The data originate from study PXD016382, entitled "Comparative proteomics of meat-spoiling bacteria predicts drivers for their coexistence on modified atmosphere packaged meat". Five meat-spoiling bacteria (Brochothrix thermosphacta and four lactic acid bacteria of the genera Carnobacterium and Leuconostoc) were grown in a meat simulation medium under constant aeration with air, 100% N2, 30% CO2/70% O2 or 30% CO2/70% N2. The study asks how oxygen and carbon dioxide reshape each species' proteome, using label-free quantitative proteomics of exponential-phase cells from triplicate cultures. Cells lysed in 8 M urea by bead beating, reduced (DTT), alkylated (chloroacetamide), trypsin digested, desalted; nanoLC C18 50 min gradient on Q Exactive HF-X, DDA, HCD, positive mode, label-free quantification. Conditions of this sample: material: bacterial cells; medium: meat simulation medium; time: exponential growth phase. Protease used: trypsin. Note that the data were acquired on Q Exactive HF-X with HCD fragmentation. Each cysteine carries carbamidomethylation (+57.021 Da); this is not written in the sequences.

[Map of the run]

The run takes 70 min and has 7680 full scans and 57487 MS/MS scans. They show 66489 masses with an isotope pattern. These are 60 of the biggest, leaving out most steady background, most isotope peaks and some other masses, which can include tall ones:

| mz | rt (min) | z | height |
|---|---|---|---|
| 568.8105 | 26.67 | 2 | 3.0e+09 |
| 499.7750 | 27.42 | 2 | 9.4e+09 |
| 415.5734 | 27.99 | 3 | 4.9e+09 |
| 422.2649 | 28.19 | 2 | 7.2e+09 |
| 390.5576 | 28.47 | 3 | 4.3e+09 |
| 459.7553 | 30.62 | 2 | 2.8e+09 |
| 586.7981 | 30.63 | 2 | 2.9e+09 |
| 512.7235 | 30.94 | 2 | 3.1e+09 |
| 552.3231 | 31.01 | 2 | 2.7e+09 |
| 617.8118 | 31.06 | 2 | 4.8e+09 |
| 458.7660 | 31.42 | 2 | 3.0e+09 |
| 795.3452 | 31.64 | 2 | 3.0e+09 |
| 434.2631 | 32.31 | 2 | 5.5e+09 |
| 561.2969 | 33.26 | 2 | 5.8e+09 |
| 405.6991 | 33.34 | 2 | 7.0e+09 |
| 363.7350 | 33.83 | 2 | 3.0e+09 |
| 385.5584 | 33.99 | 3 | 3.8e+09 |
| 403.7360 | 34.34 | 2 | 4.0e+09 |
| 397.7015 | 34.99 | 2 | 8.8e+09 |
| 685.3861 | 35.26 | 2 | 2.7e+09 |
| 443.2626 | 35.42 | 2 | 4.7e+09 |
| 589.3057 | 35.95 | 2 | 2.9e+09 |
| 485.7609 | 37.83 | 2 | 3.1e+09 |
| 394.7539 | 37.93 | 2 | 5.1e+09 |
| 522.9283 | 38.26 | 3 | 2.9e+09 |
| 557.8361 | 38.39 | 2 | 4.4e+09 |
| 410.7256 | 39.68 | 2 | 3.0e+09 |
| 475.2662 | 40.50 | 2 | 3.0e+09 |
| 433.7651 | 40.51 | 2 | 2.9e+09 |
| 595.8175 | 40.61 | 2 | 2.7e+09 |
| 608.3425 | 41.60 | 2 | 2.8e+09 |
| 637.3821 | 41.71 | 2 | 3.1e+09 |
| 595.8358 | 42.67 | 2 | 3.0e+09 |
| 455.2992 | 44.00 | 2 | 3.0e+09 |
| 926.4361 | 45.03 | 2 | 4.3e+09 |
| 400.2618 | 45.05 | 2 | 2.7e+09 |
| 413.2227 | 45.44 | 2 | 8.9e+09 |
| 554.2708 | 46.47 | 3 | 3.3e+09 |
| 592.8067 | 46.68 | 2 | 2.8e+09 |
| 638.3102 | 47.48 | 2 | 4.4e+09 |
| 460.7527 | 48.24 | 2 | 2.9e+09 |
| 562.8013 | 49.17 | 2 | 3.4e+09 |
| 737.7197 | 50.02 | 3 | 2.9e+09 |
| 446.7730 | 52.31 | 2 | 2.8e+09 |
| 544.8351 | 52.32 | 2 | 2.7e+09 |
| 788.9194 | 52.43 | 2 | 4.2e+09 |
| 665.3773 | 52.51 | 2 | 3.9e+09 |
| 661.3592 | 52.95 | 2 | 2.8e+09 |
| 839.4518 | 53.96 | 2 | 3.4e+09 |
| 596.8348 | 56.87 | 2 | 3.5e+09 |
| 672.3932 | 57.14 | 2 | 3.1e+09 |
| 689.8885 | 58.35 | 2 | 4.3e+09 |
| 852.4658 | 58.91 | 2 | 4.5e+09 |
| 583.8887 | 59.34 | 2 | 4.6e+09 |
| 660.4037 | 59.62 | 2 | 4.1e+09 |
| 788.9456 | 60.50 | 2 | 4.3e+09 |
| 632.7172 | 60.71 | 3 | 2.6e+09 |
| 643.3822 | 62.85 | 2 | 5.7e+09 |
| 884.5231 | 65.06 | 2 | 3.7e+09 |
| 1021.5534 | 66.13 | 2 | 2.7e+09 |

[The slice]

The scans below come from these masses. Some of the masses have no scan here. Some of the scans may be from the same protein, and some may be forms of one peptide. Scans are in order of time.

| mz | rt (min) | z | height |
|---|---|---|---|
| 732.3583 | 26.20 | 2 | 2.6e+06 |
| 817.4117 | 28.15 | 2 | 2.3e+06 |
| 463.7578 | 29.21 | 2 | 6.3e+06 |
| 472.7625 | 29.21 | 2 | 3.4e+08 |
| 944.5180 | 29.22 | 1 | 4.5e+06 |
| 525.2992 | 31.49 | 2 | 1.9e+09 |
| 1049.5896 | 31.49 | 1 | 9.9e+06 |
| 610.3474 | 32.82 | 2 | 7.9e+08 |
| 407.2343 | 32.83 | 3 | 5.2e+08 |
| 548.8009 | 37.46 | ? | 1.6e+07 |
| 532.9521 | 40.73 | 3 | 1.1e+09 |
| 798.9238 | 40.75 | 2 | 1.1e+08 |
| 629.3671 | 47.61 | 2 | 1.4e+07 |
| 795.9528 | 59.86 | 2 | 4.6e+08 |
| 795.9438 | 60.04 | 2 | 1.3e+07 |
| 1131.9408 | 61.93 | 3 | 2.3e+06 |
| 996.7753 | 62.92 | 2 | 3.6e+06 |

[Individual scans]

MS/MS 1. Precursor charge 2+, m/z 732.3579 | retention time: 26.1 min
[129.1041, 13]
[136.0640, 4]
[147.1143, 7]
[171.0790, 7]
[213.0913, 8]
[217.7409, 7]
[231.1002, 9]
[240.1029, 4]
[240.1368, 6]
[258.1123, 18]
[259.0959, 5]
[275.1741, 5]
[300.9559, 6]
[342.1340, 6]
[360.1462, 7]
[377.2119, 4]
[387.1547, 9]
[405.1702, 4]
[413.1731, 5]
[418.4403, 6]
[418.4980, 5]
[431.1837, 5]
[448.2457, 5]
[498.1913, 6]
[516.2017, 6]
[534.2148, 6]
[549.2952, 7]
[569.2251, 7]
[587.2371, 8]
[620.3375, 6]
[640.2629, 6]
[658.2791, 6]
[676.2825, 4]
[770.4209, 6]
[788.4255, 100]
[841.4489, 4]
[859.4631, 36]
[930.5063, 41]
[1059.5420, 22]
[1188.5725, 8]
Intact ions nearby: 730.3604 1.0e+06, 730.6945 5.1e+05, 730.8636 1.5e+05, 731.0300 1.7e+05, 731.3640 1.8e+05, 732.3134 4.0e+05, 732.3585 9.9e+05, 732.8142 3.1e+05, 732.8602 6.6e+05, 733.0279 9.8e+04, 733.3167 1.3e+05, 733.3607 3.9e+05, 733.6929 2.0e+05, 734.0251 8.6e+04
Best match: SSTEEAAPAATATEK (very strong)
From: Dihydrolipoamide acetyltransferase component of pyruvate dehydrogenase complex (pdhC, A0A2X0S2Z0)
Labelled peaks: [(129.1041, "y1-H2O+"), (147.1143, "y1+"), (213.0913, "int(TE-H2O)"), (231.1002, "int(TE)"), (240.1368, "int(AAP)"), (258.1123, "b3-H2O+"), (259.0959, "int(EE)"), (342.1340, "int(TEE-H2O)"), (360.1462, "int(TEE)"), (377.2119, "y3+"), (387.1547, "b4-H2O+"), (405.1702, "b4+"), (431.1837, "int(TEEA)"), (448.2457, "y4+"), (516.2017, "b5-H2O+"), (534.2148, "b5+"), (549.2952, "y5+"), (587.2371, "b6-H2O+"), (620.3375, "y6+"), (658.2791, "b7-H2O+"), (676.2825, "b7+"), (770.4209, "y8-H2O+"), (788.4255, "y8+"), (841.4489, "y9-H2O+"), (859.4631, "y9+"), (930.5063, "y10+"), (1059.5420, "y11+"), (1188.5725, "y12+")]

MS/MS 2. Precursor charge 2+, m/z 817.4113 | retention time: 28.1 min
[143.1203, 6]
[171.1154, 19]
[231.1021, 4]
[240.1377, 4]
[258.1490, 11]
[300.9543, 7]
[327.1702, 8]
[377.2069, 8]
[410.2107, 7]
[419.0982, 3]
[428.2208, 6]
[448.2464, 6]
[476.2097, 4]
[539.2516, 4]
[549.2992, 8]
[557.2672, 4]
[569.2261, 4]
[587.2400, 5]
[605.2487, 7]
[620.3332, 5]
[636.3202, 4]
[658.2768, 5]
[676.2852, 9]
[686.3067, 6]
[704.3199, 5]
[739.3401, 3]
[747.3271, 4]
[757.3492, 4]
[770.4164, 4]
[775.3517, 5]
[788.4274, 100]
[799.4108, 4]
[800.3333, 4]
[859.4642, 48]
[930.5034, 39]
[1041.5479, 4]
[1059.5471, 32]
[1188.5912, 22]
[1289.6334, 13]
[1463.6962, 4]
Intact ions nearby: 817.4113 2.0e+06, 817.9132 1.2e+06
Relative to scan 1, the neutral mass is about 170.11 Da heavier. Recurring here: scan 1's y4+, y5+, y6+, y8+, y9+, y10+, y11+ and y12+. Moved by the same mass: that scan's b5+ to 704.3199 (b7+ here).
Best match: VASSTEEAAPAATATEK (very strong)
From: Dihydrolipoamide acetyltransferase component of pyruvate dehydrogenase complex (pdhC, A0A2X0S2Z0)
Labelled peaks: [(143.1203, "a2+"), (171.1154, "b2+"), (231.1021, "int(TE)"), (240.1377, "b3-H2O+"), (258.1490, "b3+"), (327.1702, "b4-H2O+"), (377.2069, "y3+"), (428.2208, "b5-H2O+"), (448.2464, "y4+"), (549.2992, "y5+"), (557.2672, "b6-H2O+"), (620.3332, "y6+"), (636.3202, "y13-H2O++"), (686.3067, "b7-H2O+"), (704.3199, "b7+"), (757.3492, "b8-H2O+"), (770.4164, "y8-H2O+"), (775.3517, "b8+"), (788.4274, "y8+"), (859.4642, "y9+"), (930.5034, "y10+"), (1059.5471, "y11+"), (1188.5912, "y12+"), (1289.6334, "y13+"), (1463.6962, "y15+")]

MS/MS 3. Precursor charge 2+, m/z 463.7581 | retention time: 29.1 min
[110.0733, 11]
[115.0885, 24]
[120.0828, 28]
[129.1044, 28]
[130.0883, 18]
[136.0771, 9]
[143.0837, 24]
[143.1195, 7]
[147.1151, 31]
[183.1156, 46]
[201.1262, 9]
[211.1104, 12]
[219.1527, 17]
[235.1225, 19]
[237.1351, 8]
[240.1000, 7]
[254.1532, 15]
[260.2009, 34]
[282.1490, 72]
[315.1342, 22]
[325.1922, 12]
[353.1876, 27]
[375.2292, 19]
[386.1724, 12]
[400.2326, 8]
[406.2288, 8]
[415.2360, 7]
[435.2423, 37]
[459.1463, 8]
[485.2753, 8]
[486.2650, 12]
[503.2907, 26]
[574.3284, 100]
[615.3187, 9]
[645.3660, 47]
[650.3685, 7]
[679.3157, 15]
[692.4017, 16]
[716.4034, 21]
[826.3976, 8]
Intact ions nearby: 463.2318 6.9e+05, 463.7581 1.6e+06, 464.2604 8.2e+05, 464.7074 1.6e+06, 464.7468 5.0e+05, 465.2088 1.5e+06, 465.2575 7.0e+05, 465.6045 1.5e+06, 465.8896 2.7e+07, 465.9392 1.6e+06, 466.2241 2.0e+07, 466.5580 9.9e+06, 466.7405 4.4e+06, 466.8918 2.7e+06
Best match: (-18.01)-EVAAAQDIK (moderate)
From: Dihydrolipoamide acetyltransferase component of pyruvate dehydrogenase complex (pdhC, A0A2X0S2Z0), if the peptide is right
Labelled peaks: [(115.0885, "int(AA-CO)"), (129.1044, "y1-H2O+"), (130.0883, "y1-NH3+"), (143.0837, "int(AA)"), (147.1151, "y1+"), (183.1156, "a2+"), (211.1104, "b2+"), (254.1532, "a3+"), (260.2009, "y2+"), (282.1490, "b3+"), (315.1342, "int(AQD)"), (325.1922, "a4+"), (353.1876, "b4+"), (375.2292, "y3+"), (386.1724, "int(AAQD)"), (485.2753, "y4-H2O+"), (486.2650, "y4-NH3+"), (503.2907, "y4+"), (574.3284, "y5+"), (645.3660, "y6+"), (716.4034, "y7+")]

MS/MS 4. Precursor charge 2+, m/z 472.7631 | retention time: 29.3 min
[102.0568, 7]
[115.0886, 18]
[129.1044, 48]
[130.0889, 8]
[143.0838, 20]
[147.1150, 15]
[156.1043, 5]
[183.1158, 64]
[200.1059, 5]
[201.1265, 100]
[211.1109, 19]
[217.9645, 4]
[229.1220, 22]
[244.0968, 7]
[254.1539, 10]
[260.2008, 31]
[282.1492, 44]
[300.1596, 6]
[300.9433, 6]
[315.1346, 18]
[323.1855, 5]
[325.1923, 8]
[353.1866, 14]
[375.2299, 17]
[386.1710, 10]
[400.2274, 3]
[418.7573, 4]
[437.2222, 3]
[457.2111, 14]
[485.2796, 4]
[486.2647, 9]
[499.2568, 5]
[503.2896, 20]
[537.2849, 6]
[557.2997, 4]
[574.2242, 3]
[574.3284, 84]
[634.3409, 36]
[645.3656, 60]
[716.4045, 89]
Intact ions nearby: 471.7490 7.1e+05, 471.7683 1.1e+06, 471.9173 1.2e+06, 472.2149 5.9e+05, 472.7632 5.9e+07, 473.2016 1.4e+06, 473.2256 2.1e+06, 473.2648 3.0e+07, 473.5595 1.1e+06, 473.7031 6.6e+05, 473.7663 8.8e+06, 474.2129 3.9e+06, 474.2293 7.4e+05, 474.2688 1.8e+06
Best match: EVAAAQDIK (very strong)
From: Dihydrolipoamide acetyltransferase component of pyruvate dehydrogenase complex (pdhC, A0A2X0S2Z0)
Labelled peaks: [(102.0568, "a1+"), (115.0886, "int(AA-CO)"), (129.1044, "y1-H2O+"), (130.0889, "y1-NH3+"), (143.0838, "int(AA)"), (147.1150, "y1+"), (200.1059, "int(AQ)"), (201.1265, "a2+"), (211.1109, "b2-H2O+"), (229.1220, "b2+"), (244.0968, "int(QD)"), (260.2008, "y2+"), (282.1492, "b3-H2O+"), (300.1596, "b3+"), (315.1346, "int(AQD)"), (323.1855, "y6++"), (353.1866, "b4-H2O+"), (375.2299, "y3+"), (386.1710, "int(AAQD)"), (485.2796, "y4-H2O+"), (486.2647, "y4-NH3+"), (503.2896, "y4+"), (557.2997, "y5-NH3+"), (574.3284, "y5+"), (645.3656, "y6+"), (716.4045, "y7+")]

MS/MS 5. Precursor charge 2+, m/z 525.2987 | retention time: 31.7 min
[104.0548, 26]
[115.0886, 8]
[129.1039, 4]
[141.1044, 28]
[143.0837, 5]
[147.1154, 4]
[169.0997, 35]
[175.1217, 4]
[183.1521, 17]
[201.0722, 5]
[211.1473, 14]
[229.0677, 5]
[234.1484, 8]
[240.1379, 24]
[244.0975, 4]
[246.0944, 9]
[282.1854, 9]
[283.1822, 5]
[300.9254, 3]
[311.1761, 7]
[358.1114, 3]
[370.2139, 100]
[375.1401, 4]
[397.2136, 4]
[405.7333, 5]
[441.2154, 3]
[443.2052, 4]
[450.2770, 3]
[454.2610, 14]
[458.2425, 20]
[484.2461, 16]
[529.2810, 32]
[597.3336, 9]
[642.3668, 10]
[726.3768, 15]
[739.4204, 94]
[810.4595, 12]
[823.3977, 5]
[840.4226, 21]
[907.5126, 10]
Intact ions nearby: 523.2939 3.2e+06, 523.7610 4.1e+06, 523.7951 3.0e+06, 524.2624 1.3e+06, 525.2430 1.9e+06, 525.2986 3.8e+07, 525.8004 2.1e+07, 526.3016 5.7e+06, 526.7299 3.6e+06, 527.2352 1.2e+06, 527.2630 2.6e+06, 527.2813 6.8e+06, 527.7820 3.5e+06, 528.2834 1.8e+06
Best match: AAPAPIAPGER (very strong)
From: Dihydrolipoamide acetyltransferase component of pyruvate dehydrogenase complex (pdhC, A0A2X0S2Z0)
Labelled peaks: [(115.0886, "a2+"), (141.1044, "int(AP-CO)"), (143.0837, "b2+"), (169.0997, "int(AP)"), (175.1217, "y1+"), (183.1521, "int(PI-CO)"), (211.1473, "int(PI)"), (240.1379, "b3+"), (282.1854, "int(API)"), (283.1822, "a4+"), (311.1761, "b4+"), (370.2139, "y7++"), (405.7333, "y8++"), (441.2154, "y4-NH3+"), (450.2770, "int(PAPIA)"), (454.2610, "y9++"), (458.2425, "y4+"), (529.2810, "y5+"), (642.3668, "y6+"), (739.4204, "y7+"), (810.4595, "y8+"), (907.5126, "y9+")]

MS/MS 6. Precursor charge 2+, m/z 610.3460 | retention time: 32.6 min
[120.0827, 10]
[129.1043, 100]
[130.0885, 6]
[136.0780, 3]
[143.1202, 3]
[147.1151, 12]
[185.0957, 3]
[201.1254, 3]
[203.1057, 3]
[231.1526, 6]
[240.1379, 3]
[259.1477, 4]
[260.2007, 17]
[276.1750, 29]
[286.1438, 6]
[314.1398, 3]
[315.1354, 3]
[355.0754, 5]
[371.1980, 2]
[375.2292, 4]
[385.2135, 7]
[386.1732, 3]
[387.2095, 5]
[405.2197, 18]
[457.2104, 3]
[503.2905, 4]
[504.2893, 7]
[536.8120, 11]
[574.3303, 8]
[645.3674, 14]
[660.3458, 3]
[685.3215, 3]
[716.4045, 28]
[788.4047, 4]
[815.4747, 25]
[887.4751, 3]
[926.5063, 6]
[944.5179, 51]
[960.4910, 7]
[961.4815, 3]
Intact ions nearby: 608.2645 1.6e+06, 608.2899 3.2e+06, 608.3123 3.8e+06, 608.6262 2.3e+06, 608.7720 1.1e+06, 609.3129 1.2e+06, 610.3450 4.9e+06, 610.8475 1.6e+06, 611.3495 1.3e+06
Relative to scan 4, the neutral mass is about 275.17 Da heavier. The peaks in common include scan 4's y1+, y2+, y3+, y4+, y5+, y6+ and y7+. Shifted by that mass: scan 4's b2+ to 504.2893 (b4+ here).
Best match: FKEVAAAQDIK (very strong)
From: Dihydrolipoamide acetyltransferase component of pyruvate dehydrogenase complex (pdhC, A0A2X0S2Z0)
Labelled peaks: [(120.0827, "Imm-F"), (129.1043, "y1-H2O+"), (130.0885, "y1-NH3+"), (147.1151, "y1+"), (259.1477, "b2-NH3+"), (260.2007, "y2+"), (276.1750, "b2+"), (315.1354, "int(AQD)"), (371.1980, "int(EVAA)"), (375.2292, "y3+"), (386.1732, "int(AAQD)"), (387.2095, "b3-H2O+"), (405.2197, "b3+"), (503.2905, "y4+"), (504.2893, "b4+"), (536.8120, "y10++"), (574.3303, "y5+"), (645.3674, "y6+"), (716.4045, "y7+"), (815.4747, "y8+"), (926.5063, "y9-H2O+"), (944.5179, "y9+"), (960.4910, "b9+")]

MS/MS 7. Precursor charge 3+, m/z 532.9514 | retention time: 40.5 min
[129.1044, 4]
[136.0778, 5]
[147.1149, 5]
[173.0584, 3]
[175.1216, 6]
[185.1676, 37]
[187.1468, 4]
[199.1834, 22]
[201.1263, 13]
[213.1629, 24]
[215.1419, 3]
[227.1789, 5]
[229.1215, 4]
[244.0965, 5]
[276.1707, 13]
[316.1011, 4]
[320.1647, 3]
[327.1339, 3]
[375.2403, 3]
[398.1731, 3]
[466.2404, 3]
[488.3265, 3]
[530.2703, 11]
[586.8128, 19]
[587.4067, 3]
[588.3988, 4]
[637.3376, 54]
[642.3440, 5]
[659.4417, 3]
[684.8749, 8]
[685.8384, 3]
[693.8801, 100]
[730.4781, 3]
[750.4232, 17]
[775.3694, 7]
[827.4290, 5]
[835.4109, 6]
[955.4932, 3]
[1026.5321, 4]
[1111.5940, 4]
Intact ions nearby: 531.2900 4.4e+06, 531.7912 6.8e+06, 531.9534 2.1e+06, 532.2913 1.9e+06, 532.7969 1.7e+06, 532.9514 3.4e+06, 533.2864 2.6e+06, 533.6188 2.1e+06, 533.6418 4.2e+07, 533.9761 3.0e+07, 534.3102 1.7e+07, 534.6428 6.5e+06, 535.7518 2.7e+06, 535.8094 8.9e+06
Best match: IIDGATAQNAMNHIK (strong)
From: Dihydrolipoamide acetyltransferase component of pyruvate dehydrogenase complex (pdhC, A0A2X0S2Z0)
Labelled peaks: [(129.1044, "y1-H2O+"), (147.1149, "y1+"), (199.1834, "a2+"), (227.1789, "b2+"), (685.8384, "y13++"), (827.4290, "y7+"), (955.4932, "b10+"), (1026.5321, "y9+")]

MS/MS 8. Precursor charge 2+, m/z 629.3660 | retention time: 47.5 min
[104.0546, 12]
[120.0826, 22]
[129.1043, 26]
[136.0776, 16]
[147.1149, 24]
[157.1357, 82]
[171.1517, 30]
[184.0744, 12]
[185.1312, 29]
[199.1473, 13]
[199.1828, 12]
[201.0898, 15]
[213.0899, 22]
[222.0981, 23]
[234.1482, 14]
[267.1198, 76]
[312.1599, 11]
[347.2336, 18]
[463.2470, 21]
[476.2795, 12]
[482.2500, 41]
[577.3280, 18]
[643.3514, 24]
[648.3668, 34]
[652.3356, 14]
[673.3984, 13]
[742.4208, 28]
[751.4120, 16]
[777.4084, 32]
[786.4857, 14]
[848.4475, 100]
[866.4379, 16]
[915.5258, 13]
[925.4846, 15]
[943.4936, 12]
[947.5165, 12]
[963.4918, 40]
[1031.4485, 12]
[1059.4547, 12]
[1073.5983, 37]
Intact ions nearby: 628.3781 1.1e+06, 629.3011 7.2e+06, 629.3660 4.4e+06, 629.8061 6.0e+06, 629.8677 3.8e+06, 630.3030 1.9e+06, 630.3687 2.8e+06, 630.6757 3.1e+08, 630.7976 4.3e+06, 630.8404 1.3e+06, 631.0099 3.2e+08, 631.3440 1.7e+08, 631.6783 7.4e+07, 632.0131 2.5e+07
Best match: AISAEINELAVK (strong)
From: Dihydrolipoamide acetyltransferase component of pyruvate dehydrogenase complex (pdhC, A0A2X0S2Z0)
Labelled peaks: [(129.1043, "y1-H2O+"), (147.1149, "y1+"), (157.1357, "a2+"), (185.1312, "b2+"), (673.3984, "y6+"), (786.4857, "y7+"), (915.5258, "y8+"), (1073.5983, "y10+")]

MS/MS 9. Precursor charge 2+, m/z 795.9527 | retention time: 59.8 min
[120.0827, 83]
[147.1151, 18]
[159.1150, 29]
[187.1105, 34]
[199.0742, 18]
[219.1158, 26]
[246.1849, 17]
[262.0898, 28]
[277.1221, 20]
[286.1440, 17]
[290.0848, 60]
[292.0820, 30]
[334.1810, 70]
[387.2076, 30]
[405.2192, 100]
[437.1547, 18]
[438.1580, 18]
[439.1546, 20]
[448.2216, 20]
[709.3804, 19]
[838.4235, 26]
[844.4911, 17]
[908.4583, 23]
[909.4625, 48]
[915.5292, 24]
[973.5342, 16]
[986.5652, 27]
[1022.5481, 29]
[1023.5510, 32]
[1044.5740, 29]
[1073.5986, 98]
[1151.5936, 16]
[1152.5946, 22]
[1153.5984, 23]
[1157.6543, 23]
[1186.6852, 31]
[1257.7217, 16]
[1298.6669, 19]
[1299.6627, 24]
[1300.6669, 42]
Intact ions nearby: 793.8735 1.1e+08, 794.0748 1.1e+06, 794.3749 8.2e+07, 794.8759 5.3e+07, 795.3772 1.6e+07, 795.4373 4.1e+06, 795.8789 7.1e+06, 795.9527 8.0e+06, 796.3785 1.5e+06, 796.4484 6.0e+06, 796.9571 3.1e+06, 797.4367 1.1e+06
Against scan 8, this peptide measures about 333.17 Da heavier. The peaks in common include that scan's y1+, y8+ and y10+.
Best match: SVFAISAEINELAVK (very strong)
From: Dihydrolipoamide acetyltransferase component of pyruvate dehydrogenase complex (pdhC, A0A2X0S2Z0)
Labelled peaks: [(120.0827, "Imm-F"), (147.1151, "y1+"), (159.1150, "a2+"), (187.1105, "b2+"), (219.1158, "int(FA)"), (246.1849, "y2+"), (334.1810, "b3+"), (387.2076, "b4-H2O+"), (405.2192, "b4+"), (915.5292, "y8+"), (986.5652, "y9+"), (1073.5986, "y10+"), (1186.6852, "y11+"), (1257.7217, "y12+")]

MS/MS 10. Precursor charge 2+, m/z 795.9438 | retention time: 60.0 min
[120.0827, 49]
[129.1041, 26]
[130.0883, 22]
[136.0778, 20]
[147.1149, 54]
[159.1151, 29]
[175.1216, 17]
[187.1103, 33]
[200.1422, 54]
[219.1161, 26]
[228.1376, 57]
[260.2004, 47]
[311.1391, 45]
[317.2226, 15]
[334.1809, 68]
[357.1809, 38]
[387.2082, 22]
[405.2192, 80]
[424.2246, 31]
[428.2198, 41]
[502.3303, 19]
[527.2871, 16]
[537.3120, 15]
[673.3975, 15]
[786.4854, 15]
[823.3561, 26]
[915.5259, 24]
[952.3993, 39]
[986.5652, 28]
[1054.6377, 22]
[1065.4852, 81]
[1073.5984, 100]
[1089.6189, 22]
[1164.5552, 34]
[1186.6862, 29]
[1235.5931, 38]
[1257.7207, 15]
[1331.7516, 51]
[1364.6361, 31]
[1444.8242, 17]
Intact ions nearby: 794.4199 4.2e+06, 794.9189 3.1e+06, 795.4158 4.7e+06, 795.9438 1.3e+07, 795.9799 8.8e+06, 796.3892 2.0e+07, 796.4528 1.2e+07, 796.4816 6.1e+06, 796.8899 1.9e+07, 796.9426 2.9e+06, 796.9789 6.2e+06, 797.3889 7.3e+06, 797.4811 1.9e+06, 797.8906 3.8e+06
Same precursor as scan 9 and at about the same time. Shared peaks include scan 9's b3+, b4+, y1+, y8+, y9+, y10+, y11+ and y12+.
Best match: SVFAISAEINELAVK (strong)
From: Dihydrolipoamide acetyltransferase component of pyruvate dehydrogenase complex (pdhC, A0A2X0S2Z0)
Labelled peaks: [(120.0827, "Imm-F"), (129.1041, "y1-H2O+"), (130.0883, "y1-NH3+"), (147.1149, "y1+"), (159.1151, "a2+"), (187.1103, "b2+"), (200.1422, "int(IN-CO)"), (219.1161, "int(FA)"), (228.1376, "int(IN)"), (317.2226, "y3+"), (334.1809, "b3+"), (357.1809, "int(EIN)"), (387.2082, "b4-H2O+"), (405.2192, "b4+"), (428.2198, "int(AEIN)"), (673.3975, "y6+"), (786.4854, "y7+"), (915.5259, "y8+"), (986.5652, "y9+"), (1073.5984, "y10+"), (1186.6862, "y11+"), (1257.7207, "y12+")]

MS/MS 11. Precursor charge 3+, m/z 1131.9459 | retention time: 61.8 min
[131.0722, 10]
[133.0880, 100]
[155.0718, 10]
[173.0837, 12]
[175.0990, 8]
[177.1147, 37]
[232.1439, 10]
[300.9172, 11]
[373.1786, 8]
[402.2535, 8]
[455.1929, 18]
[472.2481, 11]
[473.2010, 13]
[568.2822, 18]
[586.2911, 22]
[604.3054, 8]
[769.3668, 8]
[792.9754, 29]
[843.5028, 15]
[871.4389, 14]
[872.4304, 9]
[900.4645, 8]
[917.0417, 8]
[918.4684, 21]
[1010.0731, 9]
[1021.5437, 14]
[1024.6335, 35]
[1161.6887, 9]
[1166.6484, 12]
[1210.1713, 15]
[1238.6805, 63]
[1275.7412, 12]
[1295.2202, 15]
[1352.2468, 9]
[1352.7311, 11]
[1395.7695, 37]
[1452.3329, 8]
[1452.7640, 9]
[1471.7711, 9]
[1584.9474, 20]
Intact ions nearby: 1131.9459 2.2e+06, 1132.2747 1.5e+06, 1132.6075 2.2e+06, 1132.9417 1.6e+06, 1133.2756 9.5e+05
Best match: SGGSTTISNIGSAGGQWFTPVINHPEVAILGIGR (strong)
From: Dihydrolipoamide acetyltransferase component of pyruvate dehydrogenase complex (pdhC, A0A2X0S2Z0)
Labelled peaks: [(232.1439, "y2+"), (402.2535, "y4+"), (473.2010, "b6-H2O+"), (586.2911, "b7-H2O+"), (604.3054, "b7+"), (792.9754, "y15++"), (843.5028, "y16++"), (900.4645, "b10-H2O+"), (917.0417, "y17++"), (918.4684, "b10+"), (1010.0731, "y18++"), (1024.6335, "y10+"), (1161.6887, "y11+"), (1166.6484, "y22++"), (1210.1713, "y23++"), (1238.6805, "y24++"), (1275.7412, "y12+"), (1295.2202, "y25++"), (1352.2468, "y26++"), (1395.7695, "y27++"), (1584.9474, "y15+")]

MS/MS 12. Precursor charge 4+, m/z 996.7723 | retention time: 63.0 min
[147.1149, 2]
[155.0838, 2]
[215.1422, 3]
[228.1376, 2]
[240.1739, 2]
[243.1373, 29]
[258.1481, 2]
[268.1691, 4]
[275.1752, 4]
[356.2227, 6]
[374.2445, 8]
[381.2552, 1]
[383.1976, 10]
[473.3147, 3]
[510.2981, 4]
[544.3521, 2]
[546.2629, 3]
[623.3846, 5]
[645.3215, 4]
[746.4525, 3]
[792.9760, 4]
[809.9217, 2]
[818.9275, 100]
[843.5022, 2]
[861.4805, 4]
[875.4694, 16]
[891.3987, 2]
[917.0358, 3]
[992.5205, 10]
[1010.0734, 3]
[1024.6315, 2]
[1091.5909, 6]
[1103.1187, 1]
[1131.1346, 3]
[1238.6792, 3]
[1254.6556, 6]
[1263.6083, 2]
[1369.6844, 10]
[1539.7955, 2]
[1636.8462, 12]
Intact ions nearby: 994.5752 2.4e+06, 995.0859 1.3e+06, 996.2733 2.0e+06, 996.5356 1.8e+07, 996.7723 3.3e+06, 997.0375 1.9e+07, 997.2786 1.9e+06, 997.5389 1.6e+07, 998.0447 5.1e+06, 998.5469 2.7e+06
Best match: LGASEMSGGSTTISNIGSAGGQWFTPVINHPEVAILGIGR picked at isotope +2 (weak) / LGASEMSGGSTTISN(+0.98)IGSAGGQWFTPVINHPEVAILGIGR picked at isotope +1 (very weak)
The 1 Da shift has two readings: isotope or deamidation.
From: Dihydrolipoamide acetyltransferase component of pyruvate dehydrogenase complex (pdhC, A0A2X0S2Z0), if the peptide is right
Labelled peaks under the best match: [(792.9760, "y15++"), (843.5022, "y16++"), (917.0358, "y17++"), (1010.0734, "y18++"), (1024.6315, "y10+"), (1131.1346, "y21++"), (1238.6792, "y24++")]

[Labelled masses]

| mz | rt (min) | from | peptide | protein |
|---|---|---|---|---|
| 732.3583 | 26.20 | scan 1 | SSTEEAAPAATATEK | pdhC |
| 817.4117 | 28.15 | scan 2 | VASSTEEAAPAATATEK | pdhC |
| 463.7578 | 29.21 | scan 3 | (-18.01)-EVAAAQDIK (uncertain) | pdhC, if the peptide is right |
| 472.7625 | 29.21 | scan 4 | EVAAAQDIK | pdhC |
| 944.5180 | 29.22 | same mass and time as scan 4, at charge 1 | EVAAAQDIK | pdhC |
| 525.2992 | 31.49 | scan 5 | AAPAPIAPGER | pdhC |
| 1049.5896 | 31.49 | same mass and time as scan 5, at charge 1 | AAPAPIAPGER | pdhC |
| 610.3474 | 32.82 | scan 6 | FKEVAAAQDIK | pdhC |
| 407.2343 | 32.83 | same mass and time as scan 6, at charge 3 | FKEVAAAQDIK | pdhC |
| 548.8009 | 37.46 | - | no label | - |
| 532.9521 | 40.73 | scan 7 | IIDGATAQNAMNHIK | pdhC |
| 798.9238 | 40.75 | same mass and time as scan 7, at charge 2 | IIDGATAQNAMNHIK | pdhC |
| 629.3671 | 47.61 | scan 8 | AISAEINELAVK | pdhC |
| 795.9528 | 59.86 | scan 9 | SVFAISAEINELAVK | pdhC |
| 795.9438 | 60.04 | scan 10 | SVFAISAEINELAVK | pdhC |
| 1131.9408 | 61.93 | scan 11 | SGGSTTISNIGSAGGQWFTPVINHPEVAILGIGR | pdhC |
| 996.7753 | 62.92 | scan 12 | LGASEMSGGSTTISNIGSAGGQWFTPVINHPEVAILGIGR picked at isotope +2 (only a guess) | pdhC, if the peptide is right |

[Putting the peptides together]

- Scans 1, 2, 4, 5, 6, 7, 8, 9, 10 and 11: 9 peptides of Dihydrolipoamide acetyltransferase component of pyruvate dehydrogenase complex (pdhC, A0A2X0S2Z0). These scans cover residues 181-208, 253-263, 325-339, 351-384 and 412-426 of its 439 residues. Scans 3 and 12 may belong here too.